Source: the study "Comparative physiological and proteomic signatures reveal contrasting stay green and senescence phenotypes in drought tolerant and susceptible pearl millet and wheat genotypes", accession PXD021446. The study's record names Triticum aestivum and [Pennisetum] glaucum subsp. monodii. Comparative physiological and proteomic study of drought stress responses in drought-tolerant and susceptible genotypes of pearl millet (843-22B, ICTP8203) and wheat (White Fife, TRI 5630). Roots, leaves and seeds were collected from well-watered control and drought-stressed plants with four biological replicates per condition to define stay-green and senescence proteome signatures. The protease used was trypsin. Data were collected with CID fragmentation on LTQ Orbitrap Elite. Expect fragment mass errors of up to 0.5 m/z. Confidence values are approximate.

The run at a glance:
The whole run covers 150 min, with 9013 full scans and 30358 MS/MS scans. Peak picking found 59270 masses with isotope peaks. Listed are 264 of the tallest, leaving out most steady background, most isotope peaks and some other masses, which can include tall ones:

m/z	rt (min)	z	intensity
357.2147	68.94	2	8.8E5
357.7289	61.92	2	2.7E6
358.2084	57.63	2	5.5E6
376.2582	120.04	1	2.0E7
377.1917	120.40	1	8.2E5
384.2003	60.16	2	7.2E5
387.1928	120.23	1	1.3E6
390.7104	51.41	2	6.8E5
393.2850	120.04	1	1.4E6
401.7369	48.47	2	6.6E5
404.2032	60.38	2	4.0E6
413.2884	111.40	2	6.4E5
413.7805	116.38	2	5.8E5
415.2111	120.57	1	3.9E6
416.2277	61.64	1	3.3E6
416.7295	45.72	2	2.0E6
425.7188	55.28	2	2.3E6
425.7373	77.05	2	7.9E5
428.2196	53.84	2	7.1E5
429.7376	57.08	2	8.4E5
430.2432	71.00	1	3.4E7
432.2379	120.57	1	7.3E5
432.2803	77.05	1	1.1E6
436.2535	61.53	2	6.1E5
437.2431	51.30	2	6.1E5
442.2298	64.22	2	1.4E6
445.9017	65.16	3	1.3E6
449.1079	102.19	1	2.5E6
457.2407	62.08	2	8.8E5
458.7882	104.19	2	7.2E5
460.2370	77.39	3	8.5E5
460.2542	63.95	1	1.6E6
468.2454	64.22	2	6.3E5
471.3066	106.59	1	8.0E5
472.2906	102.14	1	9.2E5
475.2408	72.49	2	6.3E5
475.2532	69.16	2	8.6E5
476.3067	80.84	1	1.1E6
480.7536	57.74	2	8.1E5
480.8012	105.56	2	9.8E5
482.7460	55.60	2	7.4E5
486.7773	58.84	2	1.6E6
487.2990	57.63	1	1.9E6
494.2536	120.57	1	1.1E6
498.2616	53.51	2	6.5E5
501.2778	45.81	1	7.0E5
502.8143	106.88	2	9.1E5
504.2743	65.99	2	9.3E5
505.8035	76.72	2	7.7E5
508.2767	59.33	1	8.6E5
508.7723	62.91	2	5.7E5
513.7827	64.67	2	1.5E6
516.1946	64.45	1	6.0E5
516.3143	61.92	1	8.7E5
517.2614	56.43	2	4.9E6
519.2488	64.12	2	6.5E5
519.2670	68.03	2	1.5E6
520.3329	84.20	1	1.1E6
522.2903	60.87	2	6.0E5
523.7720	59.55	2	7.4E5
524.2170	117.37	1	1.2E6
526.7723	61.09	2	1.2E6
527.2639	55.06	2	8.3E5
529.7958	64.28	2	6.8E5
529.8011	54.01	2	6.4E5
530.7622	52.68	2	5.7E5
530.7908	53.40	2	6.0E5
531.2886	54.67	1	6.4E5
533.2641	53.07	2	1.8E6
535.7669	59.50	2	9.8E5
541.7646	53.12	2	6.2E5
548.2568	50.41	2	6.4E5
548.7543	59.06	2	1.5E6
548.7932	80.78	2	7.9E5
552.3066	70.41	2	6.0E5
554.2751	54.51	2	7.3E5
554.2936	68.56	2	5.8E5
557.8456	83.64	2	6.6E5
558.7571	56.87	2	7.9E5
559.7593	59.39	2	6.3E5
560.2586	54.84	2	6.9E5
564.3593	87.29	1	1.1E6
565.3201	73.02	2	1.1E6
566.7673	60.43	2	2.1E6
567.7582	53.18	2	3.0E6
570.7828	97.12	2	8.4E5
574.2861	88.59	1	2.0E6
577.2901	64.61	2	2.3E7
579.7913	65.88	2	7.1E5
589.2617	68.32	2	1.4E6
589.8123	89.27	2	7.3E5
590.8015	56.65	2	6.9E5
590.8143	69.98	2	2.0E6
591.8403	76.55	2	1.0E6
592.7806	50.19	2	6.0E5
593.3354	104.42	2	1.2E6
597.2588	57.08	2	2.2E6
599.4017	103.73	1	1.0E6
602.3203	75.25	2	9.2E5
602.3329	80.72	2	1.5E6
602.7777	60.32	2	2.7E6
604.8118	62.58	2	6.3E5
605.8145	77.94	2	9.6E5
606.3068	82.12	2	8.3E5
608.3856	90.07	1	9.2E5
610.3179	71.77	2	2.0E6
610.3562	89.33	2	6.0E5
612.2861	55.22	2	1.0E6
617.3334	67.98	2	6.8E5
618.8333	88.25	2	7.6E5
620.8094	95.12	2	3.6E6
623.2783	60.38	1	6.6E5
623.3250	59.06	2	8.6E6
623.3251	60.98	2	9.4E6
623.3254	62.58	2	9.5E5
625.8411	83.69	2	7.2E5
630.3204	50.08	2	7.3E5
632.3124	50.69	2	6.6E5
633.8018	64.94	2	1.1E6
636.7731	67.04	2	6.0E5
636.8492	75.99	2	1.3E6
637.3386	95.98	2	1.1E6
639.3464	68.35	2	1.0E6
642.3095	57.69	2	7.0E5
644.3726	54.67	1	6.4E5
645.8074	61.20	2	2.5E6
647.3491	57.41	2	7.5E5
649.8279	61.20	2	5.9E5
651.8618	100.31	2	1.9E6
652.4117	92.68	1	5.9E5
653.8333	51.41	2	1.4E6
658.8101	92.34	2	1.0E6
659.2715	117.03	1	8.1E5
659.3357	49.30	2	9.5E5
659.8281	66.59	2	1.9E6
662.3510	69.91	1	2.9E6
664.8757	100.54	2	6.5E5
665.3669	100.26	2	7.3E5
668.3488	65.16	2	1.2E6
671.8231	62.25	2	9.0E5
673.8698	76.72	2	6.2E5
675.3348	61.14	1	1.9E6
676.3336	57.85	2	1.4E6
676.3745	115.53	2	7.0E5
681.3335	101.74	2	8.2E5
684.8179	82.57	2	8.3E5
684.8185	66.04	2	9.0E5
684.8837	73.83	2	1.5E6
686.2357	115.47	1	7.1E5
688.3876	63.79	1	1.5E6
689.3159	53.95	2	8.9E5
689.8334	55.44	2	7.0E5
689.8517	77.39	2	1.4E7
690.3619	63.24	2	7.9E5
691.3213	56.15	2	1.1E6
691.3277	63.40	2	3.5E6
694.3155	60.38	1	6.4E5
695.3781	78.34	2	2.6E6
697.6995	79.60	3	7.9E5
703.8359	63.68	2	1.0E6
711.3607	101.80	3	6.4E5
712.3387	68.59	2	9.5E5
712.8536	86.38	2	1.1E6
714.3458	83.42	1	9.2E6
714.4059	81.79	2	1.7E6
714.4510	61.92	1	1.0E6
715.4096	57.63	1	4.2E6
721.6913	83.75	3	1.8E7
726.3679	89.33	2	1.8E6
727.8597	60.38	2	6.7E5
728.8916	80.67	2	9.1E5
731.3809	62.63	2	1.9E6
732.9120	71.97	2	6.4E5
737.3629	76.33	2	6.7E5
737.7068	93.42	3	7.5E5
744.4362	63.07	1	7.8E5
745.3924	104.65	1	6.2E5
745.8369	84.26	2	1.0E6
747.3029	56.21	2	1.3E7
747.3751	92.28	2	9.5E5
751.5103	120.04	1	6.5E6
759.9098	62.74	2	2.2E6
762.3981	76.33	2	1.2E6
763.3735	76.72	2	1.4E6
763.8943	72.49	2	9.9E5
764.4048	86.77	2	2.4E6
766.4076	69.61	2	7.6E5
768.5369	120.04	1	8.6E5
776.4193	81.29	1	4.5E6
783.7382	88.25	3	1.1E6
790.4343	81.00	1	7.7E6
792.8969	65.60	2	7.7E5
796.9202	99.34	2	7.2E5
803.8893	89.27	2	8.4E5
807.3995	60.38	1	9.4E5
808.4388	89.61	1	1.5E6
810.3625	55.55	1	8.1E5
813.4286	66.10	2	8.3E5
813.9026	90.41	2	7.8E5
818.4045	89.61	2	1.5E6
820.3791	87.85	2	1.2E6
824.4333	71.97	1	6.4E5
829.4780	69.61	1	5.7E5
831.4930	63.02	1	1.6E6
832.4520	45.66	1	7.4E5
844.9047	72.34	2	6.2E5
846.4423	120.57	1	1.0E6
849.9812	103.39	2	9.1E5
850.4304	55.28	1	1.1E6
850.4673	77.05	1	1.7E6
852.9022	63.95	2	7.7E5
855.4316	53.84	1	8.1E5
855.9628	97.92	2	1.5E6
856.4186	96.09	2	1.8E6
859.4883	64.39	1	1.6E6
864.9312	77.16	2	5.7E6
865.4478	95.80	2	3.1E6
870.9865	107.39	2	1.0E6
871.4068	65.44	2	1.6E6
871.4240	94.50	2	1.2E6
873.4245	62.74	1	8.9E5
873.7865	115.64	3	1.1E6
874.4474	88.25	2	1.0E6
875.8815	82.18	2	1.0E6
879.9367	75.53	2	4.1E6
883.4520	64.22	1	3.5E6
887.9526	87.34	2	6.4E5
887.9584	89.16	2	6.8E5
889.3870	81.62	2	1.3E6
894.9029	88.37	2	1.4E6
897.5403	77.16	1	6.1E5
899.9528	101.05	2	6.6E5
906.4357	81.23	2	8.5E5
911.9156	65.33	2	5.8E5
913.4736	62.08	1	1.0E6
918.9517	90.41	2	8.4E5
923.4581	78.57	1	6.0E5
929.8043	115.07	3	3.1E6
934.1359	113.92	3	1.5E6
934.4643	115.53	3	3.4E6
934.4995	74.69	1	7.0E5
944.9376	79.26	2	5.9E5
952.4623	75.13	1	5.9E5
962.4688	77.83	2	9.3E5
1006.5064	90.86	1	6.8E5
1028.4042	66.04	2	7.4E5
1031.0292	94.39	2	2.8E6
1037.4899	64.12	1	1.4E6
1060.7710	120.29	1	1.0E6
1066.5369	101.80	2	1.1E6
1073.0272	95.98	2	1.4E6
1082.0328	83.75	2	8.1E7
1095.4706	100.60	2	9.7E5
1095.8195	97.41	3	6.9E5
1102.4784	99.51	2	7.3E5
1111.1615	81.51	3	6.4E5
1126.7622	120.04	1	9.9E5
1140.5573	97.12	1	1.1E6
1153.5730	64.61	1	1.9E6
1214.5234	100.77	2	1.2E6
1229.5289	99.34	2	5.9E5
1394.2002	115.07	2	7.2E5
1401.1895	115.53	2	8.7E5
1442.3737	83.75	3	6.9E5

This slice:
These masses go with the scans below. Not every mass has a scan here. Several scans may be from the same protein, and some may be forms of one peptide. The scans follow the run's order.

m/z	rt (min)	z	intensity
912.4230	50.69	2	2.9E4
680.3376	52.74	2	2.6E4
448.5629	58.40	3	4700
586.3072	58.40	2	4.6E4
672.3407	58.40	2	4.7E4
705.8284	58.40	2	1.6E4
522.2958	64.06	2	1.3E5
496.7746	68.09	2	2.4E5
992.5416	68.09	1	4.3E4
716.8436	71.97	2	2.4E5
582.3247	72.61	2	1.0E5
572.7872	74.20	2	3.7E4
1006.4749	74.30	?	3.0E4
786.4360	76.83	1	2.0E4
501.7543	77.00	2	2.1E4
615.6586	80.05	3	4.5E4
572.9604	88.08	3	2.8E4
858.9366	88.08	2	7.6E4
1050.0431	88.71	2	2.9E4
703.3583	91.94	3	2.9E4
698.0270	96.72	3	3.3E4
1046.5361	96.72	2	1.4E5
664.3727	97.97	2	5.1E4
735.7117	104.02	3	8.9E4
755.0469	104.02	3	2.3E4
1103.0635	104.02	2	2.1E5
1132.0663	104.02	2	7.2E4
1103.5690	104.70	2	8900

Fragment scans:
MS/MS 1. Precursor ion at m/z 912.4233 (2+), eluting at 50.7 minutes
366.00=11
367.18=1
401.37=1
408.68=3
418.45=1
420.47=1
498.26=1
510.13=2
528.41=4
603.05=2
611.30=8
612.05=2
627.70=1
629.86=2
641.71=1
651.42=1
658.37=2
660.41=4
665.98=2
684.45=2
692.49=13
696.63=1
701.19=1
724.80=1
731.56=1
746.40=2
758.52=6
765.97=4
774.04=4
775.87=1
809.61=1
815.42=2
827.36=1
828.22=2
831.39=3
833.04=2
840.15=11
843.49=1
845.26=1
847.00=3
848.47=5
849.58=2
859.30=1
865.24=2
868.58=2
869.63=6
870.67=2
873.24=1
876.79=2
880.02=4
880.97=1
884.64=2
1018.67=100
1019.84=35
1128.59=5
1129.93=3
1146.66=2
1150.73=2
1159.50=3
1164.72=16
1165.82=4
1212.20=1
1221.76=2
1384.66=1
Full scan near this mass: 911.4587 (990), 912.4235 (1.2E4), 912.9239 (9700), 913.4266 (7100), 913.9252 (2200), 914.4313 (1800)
Labelled peaks: none
Interpretation: no confident match

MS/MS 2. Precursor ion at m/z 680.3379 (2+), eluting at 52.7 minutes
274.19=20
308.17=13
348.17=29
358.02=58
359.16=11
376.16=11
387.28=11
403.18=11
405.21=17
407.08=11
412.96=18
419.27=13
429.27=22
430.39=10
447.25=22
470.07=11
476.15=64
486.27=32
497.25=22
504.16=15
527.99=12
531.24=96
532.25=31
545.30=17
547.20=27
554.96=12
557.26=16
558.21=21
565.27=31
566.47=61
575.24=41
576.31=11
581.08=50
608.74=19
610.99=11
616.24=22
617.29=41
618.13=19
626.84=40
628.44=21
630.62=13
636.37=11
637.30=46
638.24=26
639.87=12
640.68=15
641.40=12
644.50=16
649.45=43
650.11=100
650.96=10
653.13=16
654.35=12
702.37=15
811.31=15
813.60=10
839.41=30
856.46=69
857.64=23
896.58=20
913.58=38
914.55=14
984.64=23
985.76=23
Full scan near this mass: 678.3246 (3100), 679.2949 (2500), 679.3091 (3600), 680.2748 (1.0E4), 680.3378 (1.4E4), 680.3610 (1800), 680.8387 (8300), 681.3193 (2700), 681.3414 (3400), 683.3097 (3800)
Labelled peaks: 274.19 [y2 +VR], 403.18 [y3 +E], 531.24 [y5 +GA], 702.37 [y6 +K(+43.01)], 856.46 [y8 +PG], 913.58 [y9 +G], 984.64 [y10 +A], 566.47 [y11(2+) +M(+15.99)], 376.16 [b3 +EVM(+15.99)], 447.25 [b4 +A], 504.16 [b5 +G], 429.27 [b4-H2O], 486.27 [b5-H2O], 348.17 [a3], 419.27 [a4], 532.25 [y5 isotope], 857.64 [y8 isotope], 914.55 [y9 isotope]
Interpretation: EVM(+15.99)AGPGK(+43.01)GAEVR
Reliability: fairly confident
Runners-up: none found

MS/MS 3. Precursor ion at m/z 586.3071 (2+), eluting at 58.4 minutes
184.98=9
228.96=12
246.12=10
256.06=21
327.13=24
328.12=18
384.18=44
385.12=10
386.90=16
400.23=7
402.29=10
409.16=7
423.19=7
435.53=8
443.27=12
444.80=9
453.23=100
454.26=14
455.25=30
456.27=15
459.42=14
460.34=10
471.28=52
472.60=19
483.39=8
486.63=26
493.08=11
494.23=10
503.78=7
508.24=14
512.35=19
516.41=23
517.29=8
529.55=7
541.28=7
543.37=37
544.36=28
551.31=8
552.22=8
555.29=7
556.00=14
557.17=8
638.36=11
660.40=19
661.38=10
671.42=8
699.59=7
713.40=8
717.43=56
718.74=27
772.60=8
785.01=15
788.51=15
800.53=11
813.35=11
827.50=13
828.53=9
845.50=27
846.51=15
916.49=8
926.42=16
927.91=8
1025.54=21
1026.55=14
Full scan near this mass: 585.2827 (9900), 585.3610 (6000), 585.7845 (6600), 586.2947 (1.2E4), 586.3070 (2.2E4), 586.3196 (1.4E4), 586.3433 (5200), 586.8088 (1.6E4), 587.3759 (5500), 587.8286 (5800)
Labelled peaks: 246.12 [y2 +VK], 402.29 [y4 +GV], 459.42 [y5 +G], 516.41 [y6 +G], 660.40 [y8 +SG], 717.43 [y9 +G], 788.51 [y10 +A], 845.50 [y11 +G], 423.19 [y11(2+)], 916.49 [y12 +A], 184.98 [b2 +(+42.01)-AA], 256.06 [b3 +A], 327.13 [b4 +A], 384.18 [b5 +G], 455.25 [b6 +A], 512.35 [b7 +G], 713.40 [b10 +SGG], 926.42 [b13 +GGV], 1025.54 [b14 +V], 555.29 [y7-H2O], 638.36 [b9-H2O], 827.50 [y11-H2O or b12], 385.12 [b5 isotope], 517.29 [y6 isotope], 661.38 [y8 isotope], 846.51 [y11 isotope], 1026.55 [b14 isotope]
Interpretation: (+42.01)-AAAAGAGSGGGGVVK
Reliability: confident
Runners-up: none found

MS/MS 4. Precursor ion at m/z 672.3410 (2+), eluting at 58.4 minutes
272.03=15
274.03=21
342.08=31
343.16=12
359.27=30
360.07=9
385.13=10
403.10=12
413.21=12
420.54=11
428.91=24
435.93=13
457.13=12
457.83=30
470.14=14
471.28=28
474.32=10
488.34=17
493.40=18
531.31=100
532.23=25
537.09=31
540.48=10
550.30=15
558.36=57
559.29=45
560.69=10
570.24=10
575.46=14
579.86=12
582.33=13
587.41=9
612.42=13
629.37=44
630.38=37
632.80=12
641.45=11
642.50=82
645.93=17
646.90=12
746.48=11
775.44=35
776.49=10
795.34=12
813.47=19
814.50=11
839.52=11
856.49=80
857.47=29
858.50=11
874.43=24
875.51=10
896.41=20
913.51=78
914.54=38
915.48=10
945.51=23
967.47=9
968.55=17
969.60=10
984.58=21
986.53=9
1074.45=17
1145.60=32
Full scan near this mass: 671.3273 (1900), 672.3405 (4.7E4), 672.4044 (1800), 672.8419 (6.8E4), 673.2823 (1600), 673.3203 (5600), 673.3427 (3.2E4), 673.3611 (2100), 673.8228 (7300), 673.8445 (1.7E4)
Against scan 2, this peptide measures about 15.99 Da lighter. Shared peaks include scan 2's y5, y8, y9 and y10. Moved by the same mass, divided by the ion's charge: scan 2's b5 to 488.34, y11(2+) to 558.36.
Labelled peaks: 474.32 [y4], 531.31 [y5 +G], 856.49 [y8 +PGK(+43.01)], 428.91 [y8(2+)], 913.51 [y9 +G], 984.58 [y10 +A], 558.36 [y11(2+) +M], 488.34 [b5], 813.47 [b8 +PGK(+43.01)], 342.08 [b3-H2O], 413.21 [b4-H2O], 470.14 [b5-H2O], 795.34 [b8-H2O], 532.23 [y5 isotope], 814.50 [b8 isotope], 857.47 [y8 isotope], 914.54 [y9 isotope]
Interpretation: EVMAGPGK(+43.01)GAEVR
Reliability: fairly confident
Runners-up: none found

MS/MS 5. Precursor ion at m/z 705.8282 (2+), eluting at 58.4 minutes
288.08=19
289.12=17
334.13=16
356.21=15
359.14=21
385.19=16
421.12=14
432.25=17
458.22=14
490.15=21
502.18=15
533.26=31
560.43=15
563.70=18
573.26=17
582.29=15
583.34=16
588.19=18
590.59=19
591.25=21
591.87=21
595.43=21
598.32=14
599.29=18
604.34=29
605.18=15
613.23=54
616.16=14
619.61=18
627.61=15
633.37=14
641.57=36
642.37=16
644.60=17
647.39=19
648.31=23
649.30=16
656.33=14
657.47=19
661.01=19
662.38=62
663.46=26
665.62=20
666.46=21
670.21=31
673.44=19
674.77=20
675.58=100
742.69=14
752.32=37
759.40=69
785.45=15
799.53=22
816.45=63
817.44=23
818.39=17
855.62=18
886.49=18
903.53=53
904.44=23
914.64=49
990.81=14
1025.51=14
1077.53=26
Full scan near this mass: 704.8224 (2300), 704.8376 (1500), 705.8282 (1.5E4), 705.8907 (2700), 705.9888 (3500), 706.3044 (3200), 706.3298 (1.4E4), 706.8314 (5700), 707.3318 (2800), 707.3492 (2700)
Labelled peaks: 432.25 [y4], 533.26 [y5 +T], 662.38 [y6 +E], 759.40 [y7 +P], 816.45 [y8 +G], 903.53 [y9 +S], 1077.53 [y11 +SS], 613.23 [y12(2+) +F], 648.31 [y13(2+) +A], 334.13 [b3 +DAF], 421.12 [b4 +S], 886.49 [y9-NH3], 490.15 [b5-H2O], 663.46 [y6 isotope], 817.44 [y8 isotope], 904.44 [y9 isotope]
Interpretation: DAFSSSGPETGK(+43.01)GK
Reliability: leaning
Runners-up: DAFSSSGPETGKGK(+43.01) (doubtful)

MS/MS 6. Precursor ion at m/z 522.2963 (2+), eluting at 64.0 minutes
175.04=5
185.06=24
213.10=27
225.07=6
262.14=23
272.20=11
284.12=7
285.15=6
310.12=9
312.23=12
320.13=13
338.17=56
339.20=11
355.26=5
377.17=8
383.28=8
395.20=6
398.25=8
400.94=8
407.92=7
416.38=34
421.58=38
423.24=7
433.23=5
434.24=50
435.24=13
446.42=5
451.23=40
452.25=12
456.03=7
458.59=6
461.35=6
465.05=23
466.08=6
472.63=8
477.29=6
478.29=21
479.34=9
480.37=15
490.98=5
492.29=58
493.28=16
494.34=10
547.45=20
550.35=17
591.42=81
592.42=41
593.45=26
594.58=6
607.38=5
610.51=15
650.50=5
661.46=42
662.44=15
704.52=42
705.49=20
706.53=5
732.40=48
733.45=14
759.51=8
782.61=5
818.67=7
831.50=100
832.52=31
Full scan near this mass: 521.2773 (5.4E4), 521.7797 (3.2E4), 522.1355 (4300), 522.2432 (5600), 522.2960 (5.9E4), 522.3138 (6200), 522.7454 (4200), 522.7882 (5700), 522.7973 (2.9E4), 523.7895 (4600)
Labelled peaks: 175.04 [y1 +R], 262.14 [y2 +S], 377.17 [y3 +D], 434.24 [y4 +G], 547.45 [y5 +I], 661.46 [y6 +N], 732.40 [y7 +A], 831.50 [y8 +V], 416.38 [y8(2+)], 213.10 [b2 +LV], 312.23 [b3 +V], 383.28 [b4 +A], 610.51 [b6 +NI], 782.61 [b8 +GD], 480.37 [b5-NH3], 650.50 [b7-NH3], 185.06 [a2], 355.26 [a4], 435.24 [y4 isotope], 662.44 [y6 isotope], 733.45 [y7 isotope], 832.52 [y8 isotope]
Interpretation: LVVANIGDSR
Reliability: confident
Runners-up: none found

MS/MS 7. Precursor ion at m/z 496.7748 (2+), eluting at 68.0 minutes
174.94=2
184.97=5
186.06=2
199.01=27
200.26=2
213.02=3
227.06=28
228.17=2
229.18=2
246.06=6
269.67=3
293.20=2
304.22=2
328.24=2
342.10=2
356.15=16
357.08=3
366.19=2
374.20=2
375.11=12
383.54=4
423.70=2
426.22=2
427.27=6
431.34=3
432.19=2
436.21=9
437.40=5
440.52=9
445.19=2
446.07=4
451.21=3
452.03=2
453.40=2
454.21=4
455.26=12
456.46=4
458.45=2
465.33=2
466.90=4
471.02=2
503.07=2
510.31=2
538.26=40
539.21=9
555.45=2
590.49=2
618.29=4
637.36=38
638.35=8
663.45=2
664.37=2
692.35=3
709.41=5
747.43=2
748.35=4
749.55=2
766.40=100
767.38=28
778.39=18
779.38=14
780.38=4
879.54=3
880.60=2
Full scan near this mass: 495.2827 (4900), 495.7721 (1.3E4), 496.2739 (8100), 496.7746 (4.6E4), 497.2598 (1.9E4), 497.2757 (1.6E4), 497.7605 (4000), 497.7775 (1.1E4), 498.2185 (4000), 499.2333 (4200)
Labelled peaks: 174.94 [y1 +R], 246.06 [y2 +A], 375.11 [y3 +E], 538.26 [y4 +Y], 269.67 [y4(2+)], 637.36 [y5 +V], 766.40 [y6 +E], 879.54 [y7 +L], 440.52 [y7(2+)], 227.06 [b2 +LL], 356.15 [b3 +E], 455.26 [b4 +V], 618.29 [b5 +Y], 747.43 [b6 +E], 229.18 [y2-NH3], 748.35 [y6-H2O], 199.01 [a2], 427.27 [a4], 539.21 [y4 isotope], 638.35 [y5 isotope], 749.55 [y6-H2O isotope], 767.38 [y6 isotope], 880.60 [y7 isotope]
Interpretation: LLEVYEAR
Reliability: confident
Runners-up: none found

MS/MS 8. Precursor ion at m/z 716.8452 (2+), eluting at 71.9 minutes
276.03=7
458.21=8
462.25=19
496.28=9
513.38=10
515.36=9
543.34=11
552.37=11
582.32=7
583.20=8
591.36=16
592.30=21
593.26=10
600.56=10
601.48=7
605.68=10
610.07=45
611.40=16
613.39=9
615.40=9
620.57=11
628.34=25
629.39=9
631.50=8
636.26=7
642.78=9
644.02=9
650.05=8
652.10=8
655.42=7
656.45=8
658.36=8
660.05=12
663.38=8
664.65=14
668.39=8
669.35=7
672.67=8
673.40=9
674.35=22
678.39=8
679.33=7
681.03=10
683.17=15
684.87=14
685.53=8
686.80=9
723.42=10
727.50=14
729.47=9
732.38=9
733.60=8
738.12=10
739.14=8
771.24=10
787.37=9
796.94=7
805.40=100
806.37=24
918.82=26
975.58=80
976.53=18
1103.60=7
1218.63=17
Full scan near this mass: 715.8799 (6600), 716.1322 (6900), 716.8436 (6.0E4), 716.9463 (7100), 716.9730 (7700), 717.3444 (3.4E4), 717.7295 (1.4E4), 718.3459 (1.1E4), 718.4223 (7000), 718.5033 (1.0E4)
Labelled peaks: 462.25 [y4], 591.36 [y5 +E], 805.40 [y7 +VD], 975.58 [y9 +GL], 1103.60 [y10 +Q], 552.37 [y10(2+)], 1218.63 [y11 +D], 610.07 [y11(2+)], 458.21 [b4], 515.36 [b5 +G], 628.34 [b6 +L], 727.50 [b7 +V], 611.40 [b6-NH3], 629.39 [b6 isotope], 806.37 [y7 isotope], 976.53 [y9 isotope]
Interpretation: DVDQGLVDESVEK
Reliability: confident
Runners-up: none found

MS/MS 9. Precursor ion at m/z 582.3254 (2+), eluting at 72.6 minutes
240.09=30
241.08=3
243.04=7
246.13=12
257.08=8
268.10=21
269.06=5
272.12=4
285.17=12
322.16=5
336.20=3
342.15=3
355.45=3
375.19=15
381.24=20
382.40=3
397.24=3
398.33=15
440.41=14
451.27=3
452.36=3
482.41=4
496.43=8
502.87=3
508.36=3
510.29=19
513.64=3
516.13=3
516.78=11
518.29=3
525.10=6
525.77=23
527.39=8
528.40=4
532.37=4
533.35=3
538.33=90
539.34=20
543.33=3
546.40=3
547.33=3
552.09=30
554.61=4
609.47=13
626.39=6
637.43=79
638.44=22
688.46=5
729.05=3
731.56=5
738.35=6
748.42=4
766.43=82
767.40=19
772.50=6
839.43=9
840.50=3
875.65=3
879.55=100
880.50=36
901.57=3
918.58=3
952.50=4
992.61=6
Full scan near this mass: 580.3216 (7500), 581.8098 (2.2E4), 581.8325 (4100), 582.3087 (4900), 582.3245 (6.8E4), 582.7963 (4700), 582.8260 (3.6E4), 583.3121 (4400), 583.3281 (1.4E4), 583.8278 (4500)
Relative to scan 7, this peptide measures about 171.10 Da heavier. Shared peaks include scan 7's y2, y3, y4, y5, y6, y7 and y7(2+). Shifted by that mass: that scan's b2 to 398.33 (b3 here), b3 to 527.39 (b4 here), b4 to 626.39 (b5 here), b6 to 918.58 (b7 here).
Labelled peaks: 246.13 [y2 +AR], 375.19 [y3 +E], 538.33 [y4 +Y], 637.43 [y5 +V], 766.43 [y6 +E], 879.55 [y7 +L], 440.41 [y7(2+)], 992.61 [y8 +L], 285.17 [b2 +K(+43.01)L], 398.33 [b3 +L], 527.39 [b4 +E], 626.39 [b5 +V], 918.58 [b7 +YE], 748.42 [y6-H2O], 268.10 [b2-NH3], 381.24 [b3-NH3], 510.29 [b4-NH3], 609.47 [b5-NH3], 772.50 [b6-NH3], 901.57 [b7-NH3], 382.40 [b3-NH3 isotope], 528.40 [b4 isotope], 539.34 [y4 isotope], 638.44 [y5 isotope], 767.40 [y6 isotope], 880.50 [y7 isotope]
Interpretation: K(+43.01)LLEVYEAR
Reliability: fairly confident
Runners-up: none found

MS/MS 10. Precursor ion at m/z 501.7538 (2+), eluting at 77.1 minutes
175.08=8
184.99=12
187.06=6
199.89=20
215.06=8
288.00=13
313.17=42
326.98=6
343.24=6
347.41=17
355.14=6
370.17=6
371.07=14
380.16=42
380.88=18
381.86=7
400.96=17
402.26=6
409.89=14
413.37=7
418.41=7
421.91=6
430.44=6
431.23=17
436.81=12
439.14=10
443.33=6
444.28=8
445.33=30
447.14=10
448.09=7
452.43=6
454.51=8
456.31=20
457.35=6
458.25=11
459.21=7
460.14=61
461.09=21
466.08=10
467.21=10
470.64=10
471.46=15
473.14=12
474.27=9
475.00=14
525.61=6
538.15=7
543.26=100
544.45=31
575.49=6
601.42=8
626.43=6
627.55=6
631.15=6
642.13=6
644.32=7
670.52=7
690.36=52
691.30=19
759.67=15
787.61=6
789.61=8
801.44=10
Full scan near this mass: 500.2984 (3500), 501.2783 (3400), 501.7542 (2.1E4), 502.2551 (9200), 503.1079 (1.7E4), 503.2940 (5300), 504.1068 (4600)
Labelled peaks: 175.08 [y1 +R], 543.26 [y5], 690.36 [y6 +F], 409.89 [y7(2+) +Q], 445.33 [y8(2+) +A], 184.99 [b2 +(+42.01)-AA], 313.17 [b3 +Q], 460.14 [b4 +F], 215.06 [y2-NH3], 461.09 [b4 isotope], 544.45 [y5 isotope], 691.30 [y6 isotope]
Interpretation: (+42.01)-AAQFPVDGR
Reliability: fairly confident
Runners-up: none found

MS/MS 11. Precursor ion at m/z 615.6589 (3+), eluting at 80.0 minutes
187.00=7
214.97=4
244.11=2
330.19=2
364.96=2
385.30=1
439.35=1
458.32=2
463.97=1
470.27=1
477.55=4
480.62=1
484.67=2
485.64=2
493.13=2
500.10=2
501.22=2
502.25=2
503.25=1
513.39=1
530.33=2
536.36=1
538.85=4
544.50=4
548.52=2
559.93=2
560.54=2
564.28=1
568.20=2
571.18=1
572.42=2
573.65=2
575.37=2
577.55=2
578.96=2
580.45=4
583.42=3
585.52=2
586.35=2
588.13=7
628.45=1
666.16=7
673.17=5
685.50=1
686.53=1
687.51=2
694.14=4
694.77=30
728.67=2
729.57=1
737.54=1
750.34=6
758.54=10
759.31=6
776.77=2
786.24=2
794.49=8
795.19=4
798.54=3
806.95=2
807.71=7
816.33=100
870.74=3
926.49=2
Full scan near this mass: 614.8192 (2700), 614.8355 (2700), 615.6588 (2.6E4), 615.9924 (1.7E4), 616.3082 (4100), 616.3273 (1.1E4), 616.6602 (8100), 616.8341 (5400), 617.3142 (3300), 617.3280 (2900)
Relative to scan 8, this peptide measures about 412.28 Da heavier. Recurring here: that scan's b4. Moved by the same mass, divided by the ion's charge: scan 8's y10(2+) to 758.54 (y13(2+) here), y11(2+) to 816.33 (y14(2+) here).
Labelled peaks: 666.16 [y11(2+)], 694.77 [y12(2+) +G], 758.54 [y13(2+) +Q], 816.33 [y14(2+) +D], 214.97 [b2 +DV], 458.32 [b4 +DQ]
Interpretation: DVDQGLVDESVEK(+43.01)LKK
Reliability: tentative
Runners-up: DVDQGLVDESVEKLK(+43.01)K (doubtful); DVDQGLVDESVEKLKK(+43.01) (doubtful)

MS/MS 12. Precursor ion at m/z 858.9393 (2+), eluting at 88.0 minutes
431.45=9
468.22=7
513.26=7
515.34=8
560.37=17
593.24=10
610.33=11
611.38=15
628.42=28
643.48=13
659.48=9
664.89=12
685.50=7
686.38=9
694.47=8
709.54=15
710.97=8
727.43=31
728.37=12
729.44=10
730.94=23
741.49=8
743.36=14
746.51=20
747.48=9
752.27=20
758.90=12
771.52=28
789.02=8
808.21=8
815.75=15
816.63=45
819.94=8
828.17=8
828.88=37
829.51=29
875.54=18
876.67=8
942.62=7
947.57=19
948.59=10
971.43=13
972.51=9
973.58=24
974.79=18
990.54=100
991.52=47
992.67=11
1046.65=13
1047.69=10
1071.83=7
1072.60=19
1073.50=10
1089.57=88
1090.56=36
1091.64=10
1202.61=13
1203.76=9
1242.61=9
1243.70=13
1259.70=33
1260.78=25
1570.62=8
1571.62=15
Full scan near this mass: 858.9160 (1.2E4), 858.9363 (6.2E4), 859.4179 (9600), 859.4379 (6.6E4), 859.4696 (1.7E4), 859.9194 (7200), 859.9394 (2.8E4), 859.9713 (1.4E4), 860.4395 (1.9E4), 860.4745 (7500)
Relative to scan 8, this peptide measures about 284.19 Da heavier. Recurring here: scan 8's b5, b6 and b7. Shifted by that mass, divided by the ion's charge: scan 8's y4 to 746.51 (y6 here), y5 to 875.54 (y7 here), y7 to 1089.57 (y9 here), y9 to 1259.70 (y11 here), y10(2+) to 694.47 (y12(2+) here).
Labelled peaks: 431.45 [y3 +K(+43.01)LK], 560.37 [y4 +E], 659.48 [y5 +V], 746.51 [y6 +S], 875.54 [y7 +E], 990.54 [y8 +D], 1089.57 [y9 +V], 1202.61 [y10 +L], 1259.70 [y11 +G], 694.47 [y12(2+) +Q], 515.34 [b5], 628.42 [b6 +L], 727.43 [b7 +V], 971.43 [b9 +DE], 1072.60 [y9-NH3], 685.50 [y12-H2O(2+)], 610.33 [b6-H2O], 611.38 [b6-NH3], 728.37 [b7 isotope], 747.48 [y6 isotope], 876.67 [y7 isotope], 991.52 [y8 isotope], 1073.50 [y9-NH3 isotope], 1090.56 [y9 isotope], 1203.76 [y10 isotope], 1260.78 [y11 isotope]
Interpretation: DVDQGLVDESVEK(+43.01)LK
Reliability: fairly confident
Runners-up: none found

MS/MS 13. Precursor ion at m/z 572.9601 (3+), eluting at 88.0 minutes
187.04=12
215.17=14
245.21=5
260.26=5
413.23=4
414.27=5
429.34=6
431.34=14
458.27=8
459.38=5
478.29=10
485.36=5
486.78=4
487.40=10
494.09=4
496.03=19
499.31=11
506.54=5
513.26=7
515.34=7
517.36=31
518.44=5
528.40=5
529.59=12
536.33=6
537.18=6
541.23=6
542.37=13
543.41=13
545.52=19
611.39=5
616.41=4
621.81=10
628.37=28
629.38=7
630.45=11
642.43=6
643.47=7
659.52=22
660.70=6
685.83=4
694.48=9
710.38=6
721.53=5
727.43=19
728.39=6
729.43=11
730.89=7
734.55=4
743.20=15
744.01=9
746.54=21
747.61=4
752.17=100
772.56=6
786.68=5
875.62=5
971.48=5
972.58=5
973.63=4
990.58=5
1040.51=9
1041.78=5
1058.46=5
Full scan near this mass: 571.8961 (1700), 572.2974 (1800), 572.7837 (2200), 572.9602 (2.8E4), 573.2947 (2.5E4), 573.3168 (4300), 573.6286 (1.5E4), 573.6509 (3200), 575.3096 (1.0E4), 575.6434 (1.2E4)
Same neutral mass as scan 12, in a different charge state and at about the same time. Recurring here: that scan's b7, b9, y3, y5, y6, y7, y8 and y12(2+).
Labelled peaks: 260.26 [y2 +LK], 431.34 [y3 +K(+43.01)], 659.52 [y5 +VE], 746.54 [y6 +S], 875.62 [y7 +E], 990.58 [y8 +D], 496.03 [y8(2+)], 545.52 [y9(2+) +V], 630.45 [y11(2+) +GL], 694.48 [y12(2+) +Q], 752.17 [y13(2+) +D], 215.17 [b2 +DV], 458.27 [b4 +DQ], 515.34 [b5 +G], 628.37 [b6 +L], 727.43 [b7 +V], 971.48 [b9 +DE], 1058.46 [b10 +S], 542.37 [y4-H2O], 642.43 [y5-NH3], 611.39 [b6-NH3], 710.38 [b7-NH3], 1040.51 [b10-H2O], 729.43 [b13(2+) or y6-NH3], 629.38 [b6 isotope], 660.70 [y5 isotope], 728.39 [b7 isotope], 747.61 [y6 isotope]
Interpretation: DVDQGLVDESVEK(+43.01)LK
Reliability: fairly confident
Runners-up: none found

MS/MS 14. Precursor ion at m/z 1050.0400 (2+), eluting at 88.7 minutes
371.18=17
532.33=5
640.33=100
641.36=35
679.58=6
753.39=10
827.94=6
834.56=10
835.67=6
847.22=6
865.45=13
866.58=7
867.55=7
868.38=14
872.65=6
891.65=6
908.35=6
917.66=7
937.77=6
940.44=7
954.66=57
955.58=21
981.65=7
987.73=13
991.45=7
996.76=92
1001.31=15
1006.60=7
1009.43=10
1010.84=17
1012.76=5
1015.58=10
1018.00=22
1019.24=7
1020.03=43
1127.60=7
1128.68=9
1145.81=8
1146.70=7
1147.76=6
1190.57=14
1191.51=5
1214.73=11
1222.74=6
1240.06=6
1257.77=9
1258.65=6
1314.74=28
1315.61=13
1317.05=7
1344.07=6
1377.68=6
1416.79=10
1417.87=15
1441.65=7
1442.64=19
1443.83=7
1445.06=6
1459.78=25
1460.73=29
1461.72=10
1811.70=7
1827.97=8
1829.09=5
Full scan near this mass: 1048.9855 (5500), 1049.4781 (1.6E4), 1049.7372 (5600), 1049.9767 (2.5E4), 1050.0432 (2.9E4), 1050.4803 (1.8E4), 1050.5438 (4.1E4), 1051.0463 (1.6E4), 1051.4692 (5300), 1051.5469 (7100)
Labelled peaks: 371.18 [y3 +VPR], 640.33 [y6 +PGD], 753.39 [y7 +L], 954.66 [y9 +SN], 1257.77 [y12 +GFV], 1314.74 [y13 +G], 872.65 [y16(2+) +EEK(+43.01)], 1145.81 [b10], 1459.78 [b13 +SNL], 1827.97 [b17], 1127.60 [b10-H2O], 1128.68 [b10-NH3], 1214.73 [b11-H2O], 1441.65 [b13-H2O], 1442.64 [b13-NH3], 641.36 [y6 isotope], 955.58 [y9 isotope], 1146.70 [b10 isotope], 1258.65 [y12 isotope], 1315.61 [y13 isotope], 1443.83 [b13-NH3 isotope], 1460.73 [b13 isotope], 1829.09 [b17 isotope]
Interpretation: EIIEEK(+43.01)GGFVSNLPGDVPR
Reliability: leaning
Runners-up: none found

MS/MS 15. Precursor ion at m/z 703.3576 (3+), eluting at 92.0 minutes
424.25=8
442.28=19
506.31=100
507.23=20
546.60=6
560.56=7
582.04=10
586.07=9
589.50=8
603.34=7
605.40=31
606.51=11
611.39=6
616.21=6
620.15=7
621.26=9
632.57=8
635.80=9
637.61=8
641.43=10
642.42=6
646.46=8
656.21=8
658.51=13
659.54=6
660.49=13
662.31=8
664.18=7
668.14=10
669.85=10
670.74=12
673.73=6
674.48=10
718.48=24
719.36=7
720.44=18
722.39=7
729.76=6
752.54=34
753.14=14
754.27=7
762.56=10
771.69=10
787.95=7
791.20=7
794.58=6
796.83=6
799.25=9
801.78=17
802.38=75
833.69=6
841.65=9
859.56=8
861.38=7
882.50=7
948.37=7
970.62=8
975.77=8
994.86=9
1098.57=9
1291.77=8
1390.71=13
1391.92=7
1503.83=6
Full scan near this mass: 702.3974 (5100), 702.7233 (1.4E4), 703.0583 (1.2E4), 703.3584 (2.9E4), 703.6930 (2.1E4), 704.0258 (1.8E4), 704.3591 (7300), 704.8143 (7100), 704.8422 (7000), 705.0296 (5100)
Labelled peaks: 506.31 [y4], 605.40 [y5 +V], 718.48 [y6 +L], 424.25 [y7(2+) +E], 669.85 [y12(2+)], 799.25 [y14(2+) +EE], 641.43 [b6], 1098.57 [b11], 1390.71 [b13 +YE], 1503.83 [b14 +L], 752.54 [b14(2+)], 802.38 [b15(2+) +V], 841.65 [b16-H2O(2+) or b8], 507.23 [y4 isotope], 606.51 [y5 isotope], 719.36 [y6 isotope]
Interpretation: VLVSLEEAGAEYELVPM(+15.99)SR
Reliability: confident
Runners-up: none found

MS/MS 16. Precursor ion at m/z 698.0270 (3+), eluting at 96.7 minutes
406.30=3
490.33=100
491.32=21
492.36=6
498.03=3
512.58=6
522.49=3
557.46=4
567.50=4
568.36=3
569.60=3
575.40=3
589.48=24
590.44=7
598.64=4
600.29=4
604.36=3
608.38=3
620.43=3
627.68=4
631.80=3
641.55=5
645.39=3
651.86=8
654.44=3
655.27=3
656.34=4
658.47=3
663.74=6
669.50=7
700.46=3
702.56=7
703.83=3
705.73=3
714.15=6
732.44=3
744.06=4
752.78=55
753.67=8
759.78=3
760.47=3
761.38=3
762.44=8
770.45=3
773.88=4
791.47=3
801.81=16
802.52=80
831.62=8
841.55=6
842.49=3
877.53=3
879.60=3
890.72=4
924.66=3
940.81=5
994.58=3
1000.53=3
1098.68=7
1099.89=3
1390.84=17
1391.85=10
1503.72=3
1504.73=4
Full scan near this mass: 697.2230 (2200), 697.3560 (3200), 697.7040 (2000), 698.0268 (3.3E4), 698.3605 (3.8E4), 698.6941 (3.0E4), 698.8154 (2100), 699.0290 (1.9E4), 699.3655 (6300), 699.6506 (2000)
Against scan 15, this peptide measures about 15.99 Da lighter. Shared peaks include scan 15's b6, b11, b13 and b14(2+). Shifted by that mass: that scan's y4 to 490.33, y5 to 589.48, y6 to 702.56.
Labelled peaks: 490.33 [y4], 589.48 [y5 +V], 702.56 [y6 +L], 831.62 [y7 +E], 994.58 [y8 +Y], 940.81 [y17(2+)], 512.58 [b5], 641.55 [b6 +E], 1098.68 [b11], 1390.84 [b13 +YE], 752.78 [b14(2+) +L], 801.81 [b15(2+) +V], 491.32 [y4 isotope], 590.44 [y5 isotope], 1391.85 [b13 isotope]
Interpretation: VLVSLEEAGAEYELVPMSR
Reliability: confident
Runners-up: none found

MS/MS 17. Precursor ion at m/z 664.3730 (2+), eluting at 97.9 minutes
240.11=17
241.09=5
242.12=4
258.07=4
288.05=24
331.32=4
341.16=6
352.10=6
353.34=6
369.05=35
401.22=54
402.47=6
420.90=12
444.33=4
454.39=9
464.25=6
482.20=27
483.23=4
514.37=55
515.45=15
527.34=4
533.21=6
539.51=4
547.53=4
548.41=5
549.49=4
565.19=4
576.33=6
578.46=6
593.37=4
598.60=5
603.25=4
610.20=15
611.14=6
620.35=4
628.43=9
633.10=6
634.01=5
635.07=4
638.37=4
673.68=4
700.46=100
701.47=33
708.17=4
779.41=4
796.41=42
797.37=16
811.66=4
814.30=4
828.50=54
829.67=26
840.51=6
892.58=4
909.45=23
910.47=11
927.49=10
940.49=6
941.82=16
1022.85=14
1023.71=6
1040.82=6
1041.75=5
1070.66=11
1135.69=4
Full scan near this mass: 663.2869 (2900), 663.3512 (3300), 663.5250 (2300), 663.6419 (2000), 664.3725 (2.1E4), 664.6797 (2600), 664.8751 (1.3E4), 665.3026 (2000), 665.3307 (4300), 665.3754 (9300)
Labelled peaks: 288.05 [y2 +LR], 401.22 [y3 +L], 514.37 [y4 +L], 700.46 [y5 +W], 828.50 [y6 +Q], 1070.66 [y8 +EL], 258.07 [b2 +EQ], 628.43 [b5 +ELQ], 814.30 [b6 +W], 927.49 [b7 +L], 240.11 [b2-H2O], 369.05 [b3-H2O], 482.20 [b4-H2O], 610.20 [b5-H2O], 796.41 [b6-H2O], 909.45 [b7-H2O], 1135.69 [b9-H2O], 515.45 [y4 isotope], 611.14 [b5-H2O isotope], 701.47 [y5 isotope], 829.67 [y6 isotope]
Interpretation: EQELQWLLLR
Reliability: confident
Runners-up: none found

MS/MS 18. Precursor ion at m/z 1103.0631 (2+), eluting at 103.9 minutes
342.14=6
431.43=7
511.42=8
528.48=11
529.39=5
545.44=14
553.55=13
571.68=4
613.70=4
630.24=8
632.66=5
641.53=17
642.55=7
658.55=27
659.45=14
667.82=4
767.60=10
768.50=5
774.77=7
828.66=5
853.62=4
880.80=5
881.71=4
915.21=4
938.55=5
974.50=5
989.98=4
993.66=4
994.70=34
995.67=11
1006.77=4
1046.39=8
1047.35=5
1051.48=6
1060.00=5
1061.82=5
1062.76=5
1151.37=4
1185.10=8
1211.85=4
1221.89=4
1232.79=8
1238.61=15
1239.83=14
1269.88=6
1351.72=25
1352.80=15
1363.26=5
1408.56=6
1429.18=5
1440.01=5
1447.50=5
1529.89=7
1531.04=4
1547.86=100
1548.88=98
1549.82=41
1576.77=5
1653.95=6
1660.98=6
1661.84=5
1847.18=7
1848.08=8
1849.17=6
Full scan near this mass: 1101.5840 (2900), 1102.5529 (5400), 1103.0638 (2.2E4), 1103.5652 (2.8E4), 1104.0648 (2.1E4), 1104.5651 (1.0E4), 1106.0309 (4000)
Labelled peaks: 553.55 [y4], 767.60 [y6 +TL], 880.80 [y7 +L], 994.70 [y9 +GG], 1238.61 [y11 +ED], 1351.72 [y12 +L], 1547.86 [y14 +PV], 774.77 [y14(2+)], 1660.98 [y15 +I], 1847.18 [y17 +GE], 1046.39 [y19(2+) +PF], 545.44 [b5], 658.55 [b6 +I], 1211.85 [b11], 1221.89 [y11-NH3], 1529.89 [y14-H2O], 342.14 [b3-NH3], 528.48 [b5-NH3], 641.53 [b6-NH3], 529.39 [b5-NH3 isotope], 642.55 [b6-NH3 isotope], 659.45 [b6 isotope], 768.50 [y6 isotope], 995.67 [y9 isotope], 1352.80 [y12 isotope], 1548.88 [y14 isotope], 1661.84 [y15 isotope], 1848.08 [y17 isotope]
Interpretation: NPFGEIPVLEDGGLTLYQSR
Reliability: confident
Runners-up: none found

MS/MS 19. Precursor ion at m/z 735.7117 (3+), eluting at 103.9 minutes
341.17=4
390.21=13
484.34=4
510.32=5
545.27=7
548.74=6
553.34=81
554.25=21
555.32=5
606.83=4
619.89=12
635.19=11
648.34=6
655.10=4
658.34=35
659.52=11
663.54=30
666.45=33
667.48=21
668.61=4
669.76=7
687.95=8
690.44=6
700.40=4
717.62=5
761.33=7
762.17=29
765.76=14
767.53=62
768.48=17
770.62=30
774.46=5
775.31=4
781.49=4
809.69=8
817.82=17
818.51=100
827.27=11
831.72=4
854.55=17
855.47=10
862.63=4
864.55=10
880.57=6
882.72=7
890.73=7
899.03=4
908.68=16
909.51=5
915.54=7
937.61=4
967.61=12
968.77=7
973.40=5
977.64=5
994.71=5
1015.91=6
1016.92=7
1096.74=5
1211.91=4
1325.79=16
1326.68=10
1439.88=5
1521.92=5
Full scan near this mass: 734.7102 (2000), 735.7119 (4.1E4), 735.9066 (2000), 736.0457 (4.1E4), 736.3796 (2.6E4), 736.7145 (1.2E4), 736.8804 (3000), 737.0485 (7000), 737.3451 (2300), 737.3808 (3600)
The same neutral mass as scan 18, in a different charge state and at about the same time. Shared peaks include scan 18's b5, b6, y4, y6, y7, y9 and y14(2+).
Labelled peaks: 390.21 [y3 +QSR], 553.34 [y4 +Y], 666.45 [y5 +L], 767.53 [y6 +T], 880.57 [y7 +L], 937.61 [y8 +G], 994.71 [y9 +G], 619.89 [y11(2+) +ED], 774.46 [y14(2+) +PVL], 545.27 [b5], 658.34 [b6 +I], 854.55 [b8 +PV], 967.61 [b9 +L], 1096.74 [b10 +E], 635.19 [b12(2+) +DG], 1325.79 [b13 +G], 663.54 [b13(2+)], 770.62 [b15(2+) +LT], 827.27 [b16(2+) +L], 908.68 [b17(2+) +Y], 648.34 [y5-H2O], 862.63 [y7-H2O], 977.64 [y9-NH3], 341.17 [b3-H2O], 1521.92 [b15-H2O], 554.25 [y4 isotope], 659.52 [b6 isotope], 768.48 [y6 isotope], 855.47 [b8 isotope], 968.77 [b9 isotope], 1326.68 [b13 isotope]
Interpretation: NPFGEIPVLEDGGLTLYQSR
Reliability: confident
Runners-up: none found

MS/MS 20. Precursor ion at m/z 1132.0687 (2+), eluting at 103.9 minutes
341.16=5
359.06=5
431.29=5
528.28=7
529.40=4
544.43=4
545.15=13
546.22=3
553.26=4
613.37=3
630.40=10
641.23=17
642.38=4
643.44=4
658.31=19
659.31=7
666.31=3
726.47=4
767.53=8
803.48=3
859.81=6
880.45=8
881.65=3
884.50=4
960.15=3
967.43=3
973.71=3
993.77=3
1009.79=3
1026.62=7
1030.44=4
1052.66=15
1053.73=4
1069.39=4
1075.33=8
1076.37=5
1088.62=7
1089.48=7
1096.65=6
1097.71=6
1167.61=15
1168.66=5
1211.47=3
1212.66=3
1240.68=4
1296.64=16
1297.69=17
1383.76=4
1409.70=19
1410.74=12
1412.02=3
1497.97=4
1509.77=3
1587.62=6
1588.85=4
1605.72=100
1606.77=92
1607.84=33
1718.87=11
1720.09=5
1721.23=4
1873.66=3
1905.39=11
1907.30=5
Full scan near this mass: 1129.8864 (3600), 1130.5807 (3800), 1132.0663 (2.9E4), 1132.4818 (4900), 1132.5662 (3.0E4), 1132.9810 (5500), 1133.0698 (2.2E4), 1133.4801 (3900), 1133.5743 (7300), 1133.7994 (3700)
Labelled peaks: 553.26 [y4], 666.31 [y5 +L], 767.53 [y6 +T], 880.45 [y7 +L], 1052.66 [y9 +GD], 1167.61 [y10 +D], 1296.64 [y11 +E], 1409.70 [y12 +L], 1605.72 [y14 +PV], 803.48 [y14(2+)], 1718.87 [y15 +I], 1026.62 [y18(2+) +FGE], 359.06 [b3 +NPF], 545.15 [b5 +GE], 658.31 [b6 +I], 967.43 [b9 +PVL], 1096.65 [b10 +E], 1211.47 [b11 +D], 1383.76 [b13 +GD], 341.16 [b3-H2O], 528.28 [b5-NH3], 641.23 [b6-NH3], 630.40 [a6], 1240.68 [a12], 546.22 [b5 isotope], 642.38 [b6-NH3 isotope], 659.31 [b6 isotope], 1053.73 [y9 isotope], 1168.66 [y10 isotope], 1410.74 [y12 isotope], 1606.77 [y14 isotope]
Interpretation: NPFGEIPVLEDGDLTLYQSR
Reliability: confident
Runners-up: none found

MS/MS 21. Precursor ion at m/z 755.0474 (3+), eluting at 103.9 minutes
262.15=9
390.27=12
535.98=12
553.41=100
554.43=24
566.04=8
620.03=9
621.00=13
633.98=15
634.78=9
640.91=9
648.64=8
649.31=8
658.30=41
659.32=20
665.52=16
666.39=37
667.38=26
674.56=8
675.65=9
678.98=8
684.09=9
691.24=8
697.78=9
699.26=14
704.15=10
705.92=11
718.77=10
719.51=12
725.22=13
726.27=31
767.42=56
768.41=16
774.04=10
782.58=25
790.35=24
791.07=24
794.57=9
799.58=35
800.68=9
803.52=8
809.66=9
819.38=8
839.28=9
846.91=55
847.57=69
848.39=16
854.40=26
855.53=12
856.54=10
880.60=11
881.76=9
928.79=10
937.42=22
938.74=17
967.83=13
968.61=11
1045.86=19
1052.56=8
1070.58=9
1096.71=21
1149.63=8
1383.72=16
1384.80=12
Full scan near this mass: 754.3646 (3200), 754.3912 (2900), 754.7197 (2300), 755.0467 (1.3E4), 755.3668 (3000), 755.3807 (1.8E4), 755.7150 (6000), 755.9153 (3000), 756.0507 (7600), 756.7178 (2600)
The same neutral mass as scan 20, in a different charge state and at about the same time. Recurring here: that scan's b10, b13, y4, y5, y6, y7, y9 and y14(2+).
Labelled peaks: 262.15 [y2 +SR], 390.27 [y3 +Q], 553.41 [y4 +Y], 666.39 [y5 +L], 767.42 [y6 +T], 880.60 [y7 +L], 1052.56 [y9 +GD], 803.52 [y14(2+)], 658.30 [b6], 854.40 [b8 +PV], 1096.71 [b10 +LE], 1383.72 [b13 +DGD], 799.58 [b15(2+) +LT], 937.42 [b17(2+) +LY], 1149.63 [y10-H2O], 794.57 [y14-H2O(2+)], 846.91 [b16-H2O(2+)], 649.31 [y11(2+) or y5-NH3], 554.43 [y4 isotope], 659.32 [b6 isotope], 768.41 [y6 isotope], 855.53 [b8 isotope], 1384.80 [b13 isotope]
Interpretation: NPFGEIPVLEDGDLTLYQSR
Reliability: confident
Runners-up: none found

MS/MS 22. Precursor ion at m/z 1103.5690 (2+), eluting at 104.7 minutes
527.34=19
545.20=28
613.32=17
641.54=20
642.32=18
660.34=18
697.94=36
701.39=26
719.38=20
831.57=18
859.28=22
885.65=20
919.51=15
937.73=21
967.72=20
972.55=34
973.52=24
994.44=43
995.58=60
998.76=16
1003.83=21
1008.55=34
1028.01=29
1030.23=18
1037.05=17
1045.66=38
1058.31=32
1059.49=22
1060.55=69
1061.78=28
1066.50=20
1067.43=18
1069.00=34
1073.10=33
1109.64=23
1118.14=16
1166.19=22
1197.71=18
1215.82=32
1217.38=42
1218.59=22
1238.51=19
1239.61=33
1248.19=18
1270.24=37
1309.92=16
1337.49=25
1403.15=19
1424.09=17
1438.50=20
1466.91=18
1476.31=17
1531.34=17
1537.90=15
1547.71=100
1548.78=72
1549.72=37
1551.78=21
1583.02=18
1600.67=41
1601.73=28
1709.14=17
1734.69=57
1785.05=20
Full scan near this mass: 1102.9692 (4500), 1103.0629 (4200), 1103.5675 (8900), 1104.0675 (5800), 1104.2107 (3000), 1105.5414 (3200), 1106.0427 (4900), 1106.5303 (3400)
Labelled peaks: 994.44 [y9], 1109.64 [y10 +D], 1238.51 [y11 +E], 1547.71 [y14 +PVL], 545.20 [b5], 1438.50 [b14], 919.51 [y8-H2O], 527.34 [b5-H2O], 1548.78 [y14 isotope]
Interpretation: NPFGEIPVLEDGGLTLYQSR picked at isotope +1
Reliability: leaning
Runners-up: none found

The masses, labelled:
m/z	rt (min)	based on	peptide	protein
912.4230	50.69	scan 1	unassigned	-
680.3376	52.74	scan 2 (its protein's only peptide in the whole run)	EVM(+15.99)AGPGK(+43.01)GAEVR	Glycosyltransferase (A0A3B6GPN9) (rests on one peptide)
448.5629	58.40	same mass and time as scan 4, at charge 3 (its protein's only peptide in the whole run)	EVMAGPGK(+43.01)GAEVR	Glycosyltransferase (A0A3B6GPN9) (rests on one peptide)
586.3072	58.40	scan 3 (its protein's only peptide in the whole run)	(+42.01)-AAAAGAGSGGGGVVK	Stress-response A/B barrel domain-containing protein (A0A3B6AQ47) (rests on one peptide)
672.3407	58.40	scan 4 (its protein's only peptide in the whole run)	EVMAGPGK(+43.01)GAEVR	Glycosyltransferase (A0A3B6GPN9) (rests on one peptide)
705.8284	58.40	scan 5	DAFSSSGPETGK(+43.01)GK (site uncertain)	protein-serine/threonine phosphatase (A0A9R1ERL2)
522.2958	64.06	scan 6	LVVANIGDSR	protein-serine/threonine phosphatase (A0A9R1ERL2)
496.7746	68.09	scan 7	LLEVYEAR	glutathione transferase (A0A3B6LFQ7)
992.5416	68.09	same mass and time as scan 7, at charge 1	LLEVYEAR	glutathione transferase (A0A3B6LFQ7)
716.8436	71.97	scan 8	DVDQGLVDESVEK	glutathione transferase (A0A3B6LFQ7)
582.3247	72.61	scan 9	K(+43.01)LLEVYEAR	glutathione transferase (A0A3B6LFQ7)
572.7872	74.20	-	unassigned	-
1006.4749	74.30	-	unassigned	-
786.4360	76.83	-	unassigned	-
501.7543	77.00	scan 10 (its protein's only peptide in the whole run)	(+42.01)-AAQFPVDGR	Auxin response factor (A0A3B6TR77) (rests on one peptide)
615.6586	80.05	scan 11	DVDQGLVDESVEK(+43.01)LKK (site uncertain)	glutathione transferase (A0A3B6LFQ7)
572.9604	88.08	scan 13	DVDQGLVDESVEK(+43.01)LK	glutathione transferase (A0A3B6LFQ7)
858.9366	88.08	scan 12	DVDQGLVDESVEK(+43.01)LK	glutathione transferase (A0A3B6LFQ7)
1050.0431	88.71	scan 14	EIIEEK(+43.01)GGFVSNLPGDVPR (uncertain)	protein-serine/threonine phosphatase (A0A9R1ERL2), if the peptide is right
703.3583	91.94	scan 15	VLVSLEEAGAEYELVPM(+15.99)SR	glutathione transferase (A0A3B6LFQ7)
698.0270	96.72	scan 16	VLVSLEEAGAEYELVPMSR	glutathione transferase (A0A3B6LFQ7)
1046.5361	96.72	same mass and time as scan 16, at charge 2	VLVSLEEAGAEYELVPMSR	glutathione transferase (A0A3B6LFQ7)
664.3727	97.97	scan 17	EQELQWLLLR	Uncharacterized protein (A0A9R1KAA9)
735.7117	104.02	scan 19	NPFGEIPVLEDGGLTLYQSR	glutathione transferase (A0A3B6LFQ7)
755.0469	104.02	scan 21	NPFGEIPVLEDGDLTLYQSR	a variant or close relative of glutathione transferase (A0A3B6LFQ7)
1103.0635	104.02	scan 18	NPFGEIPVLEDGGLTLYQSR	glutathione transferase (A0A3B6LFQ7)
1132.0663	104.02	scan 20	NPFGEIPVLEDGDLTLYQSR	a variant or close relative of glutathione transferase (A0A3B6LFQ7)
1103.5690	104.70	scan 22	NPFGEIPVLEDGGLTLYQSR picked at isotope +1 (uncertain)	glutathione transferase (A0A3B6LFQ7), if the peptide is right

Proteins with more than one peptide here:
- Scans 5 and 6: 2 peptides of protein-serine/threonine phosphatase (CAMPLR22A2D_LOCUS2180, A0A9R1ERL2, Triticum aestivum). These scans cover residues 16-29 and 147-156 of its 290 residues. Scan 14 may belong here too.
- Scans 7, 8, 9, 11, 12, 13, 15, 16, 18, 19, 20 and 21: 8 peptides of glutathione transferase (LOC100037646, A0A3B6LFQ7, Triticum aestivum) or of its close relatives. Scan 22 may belong here too.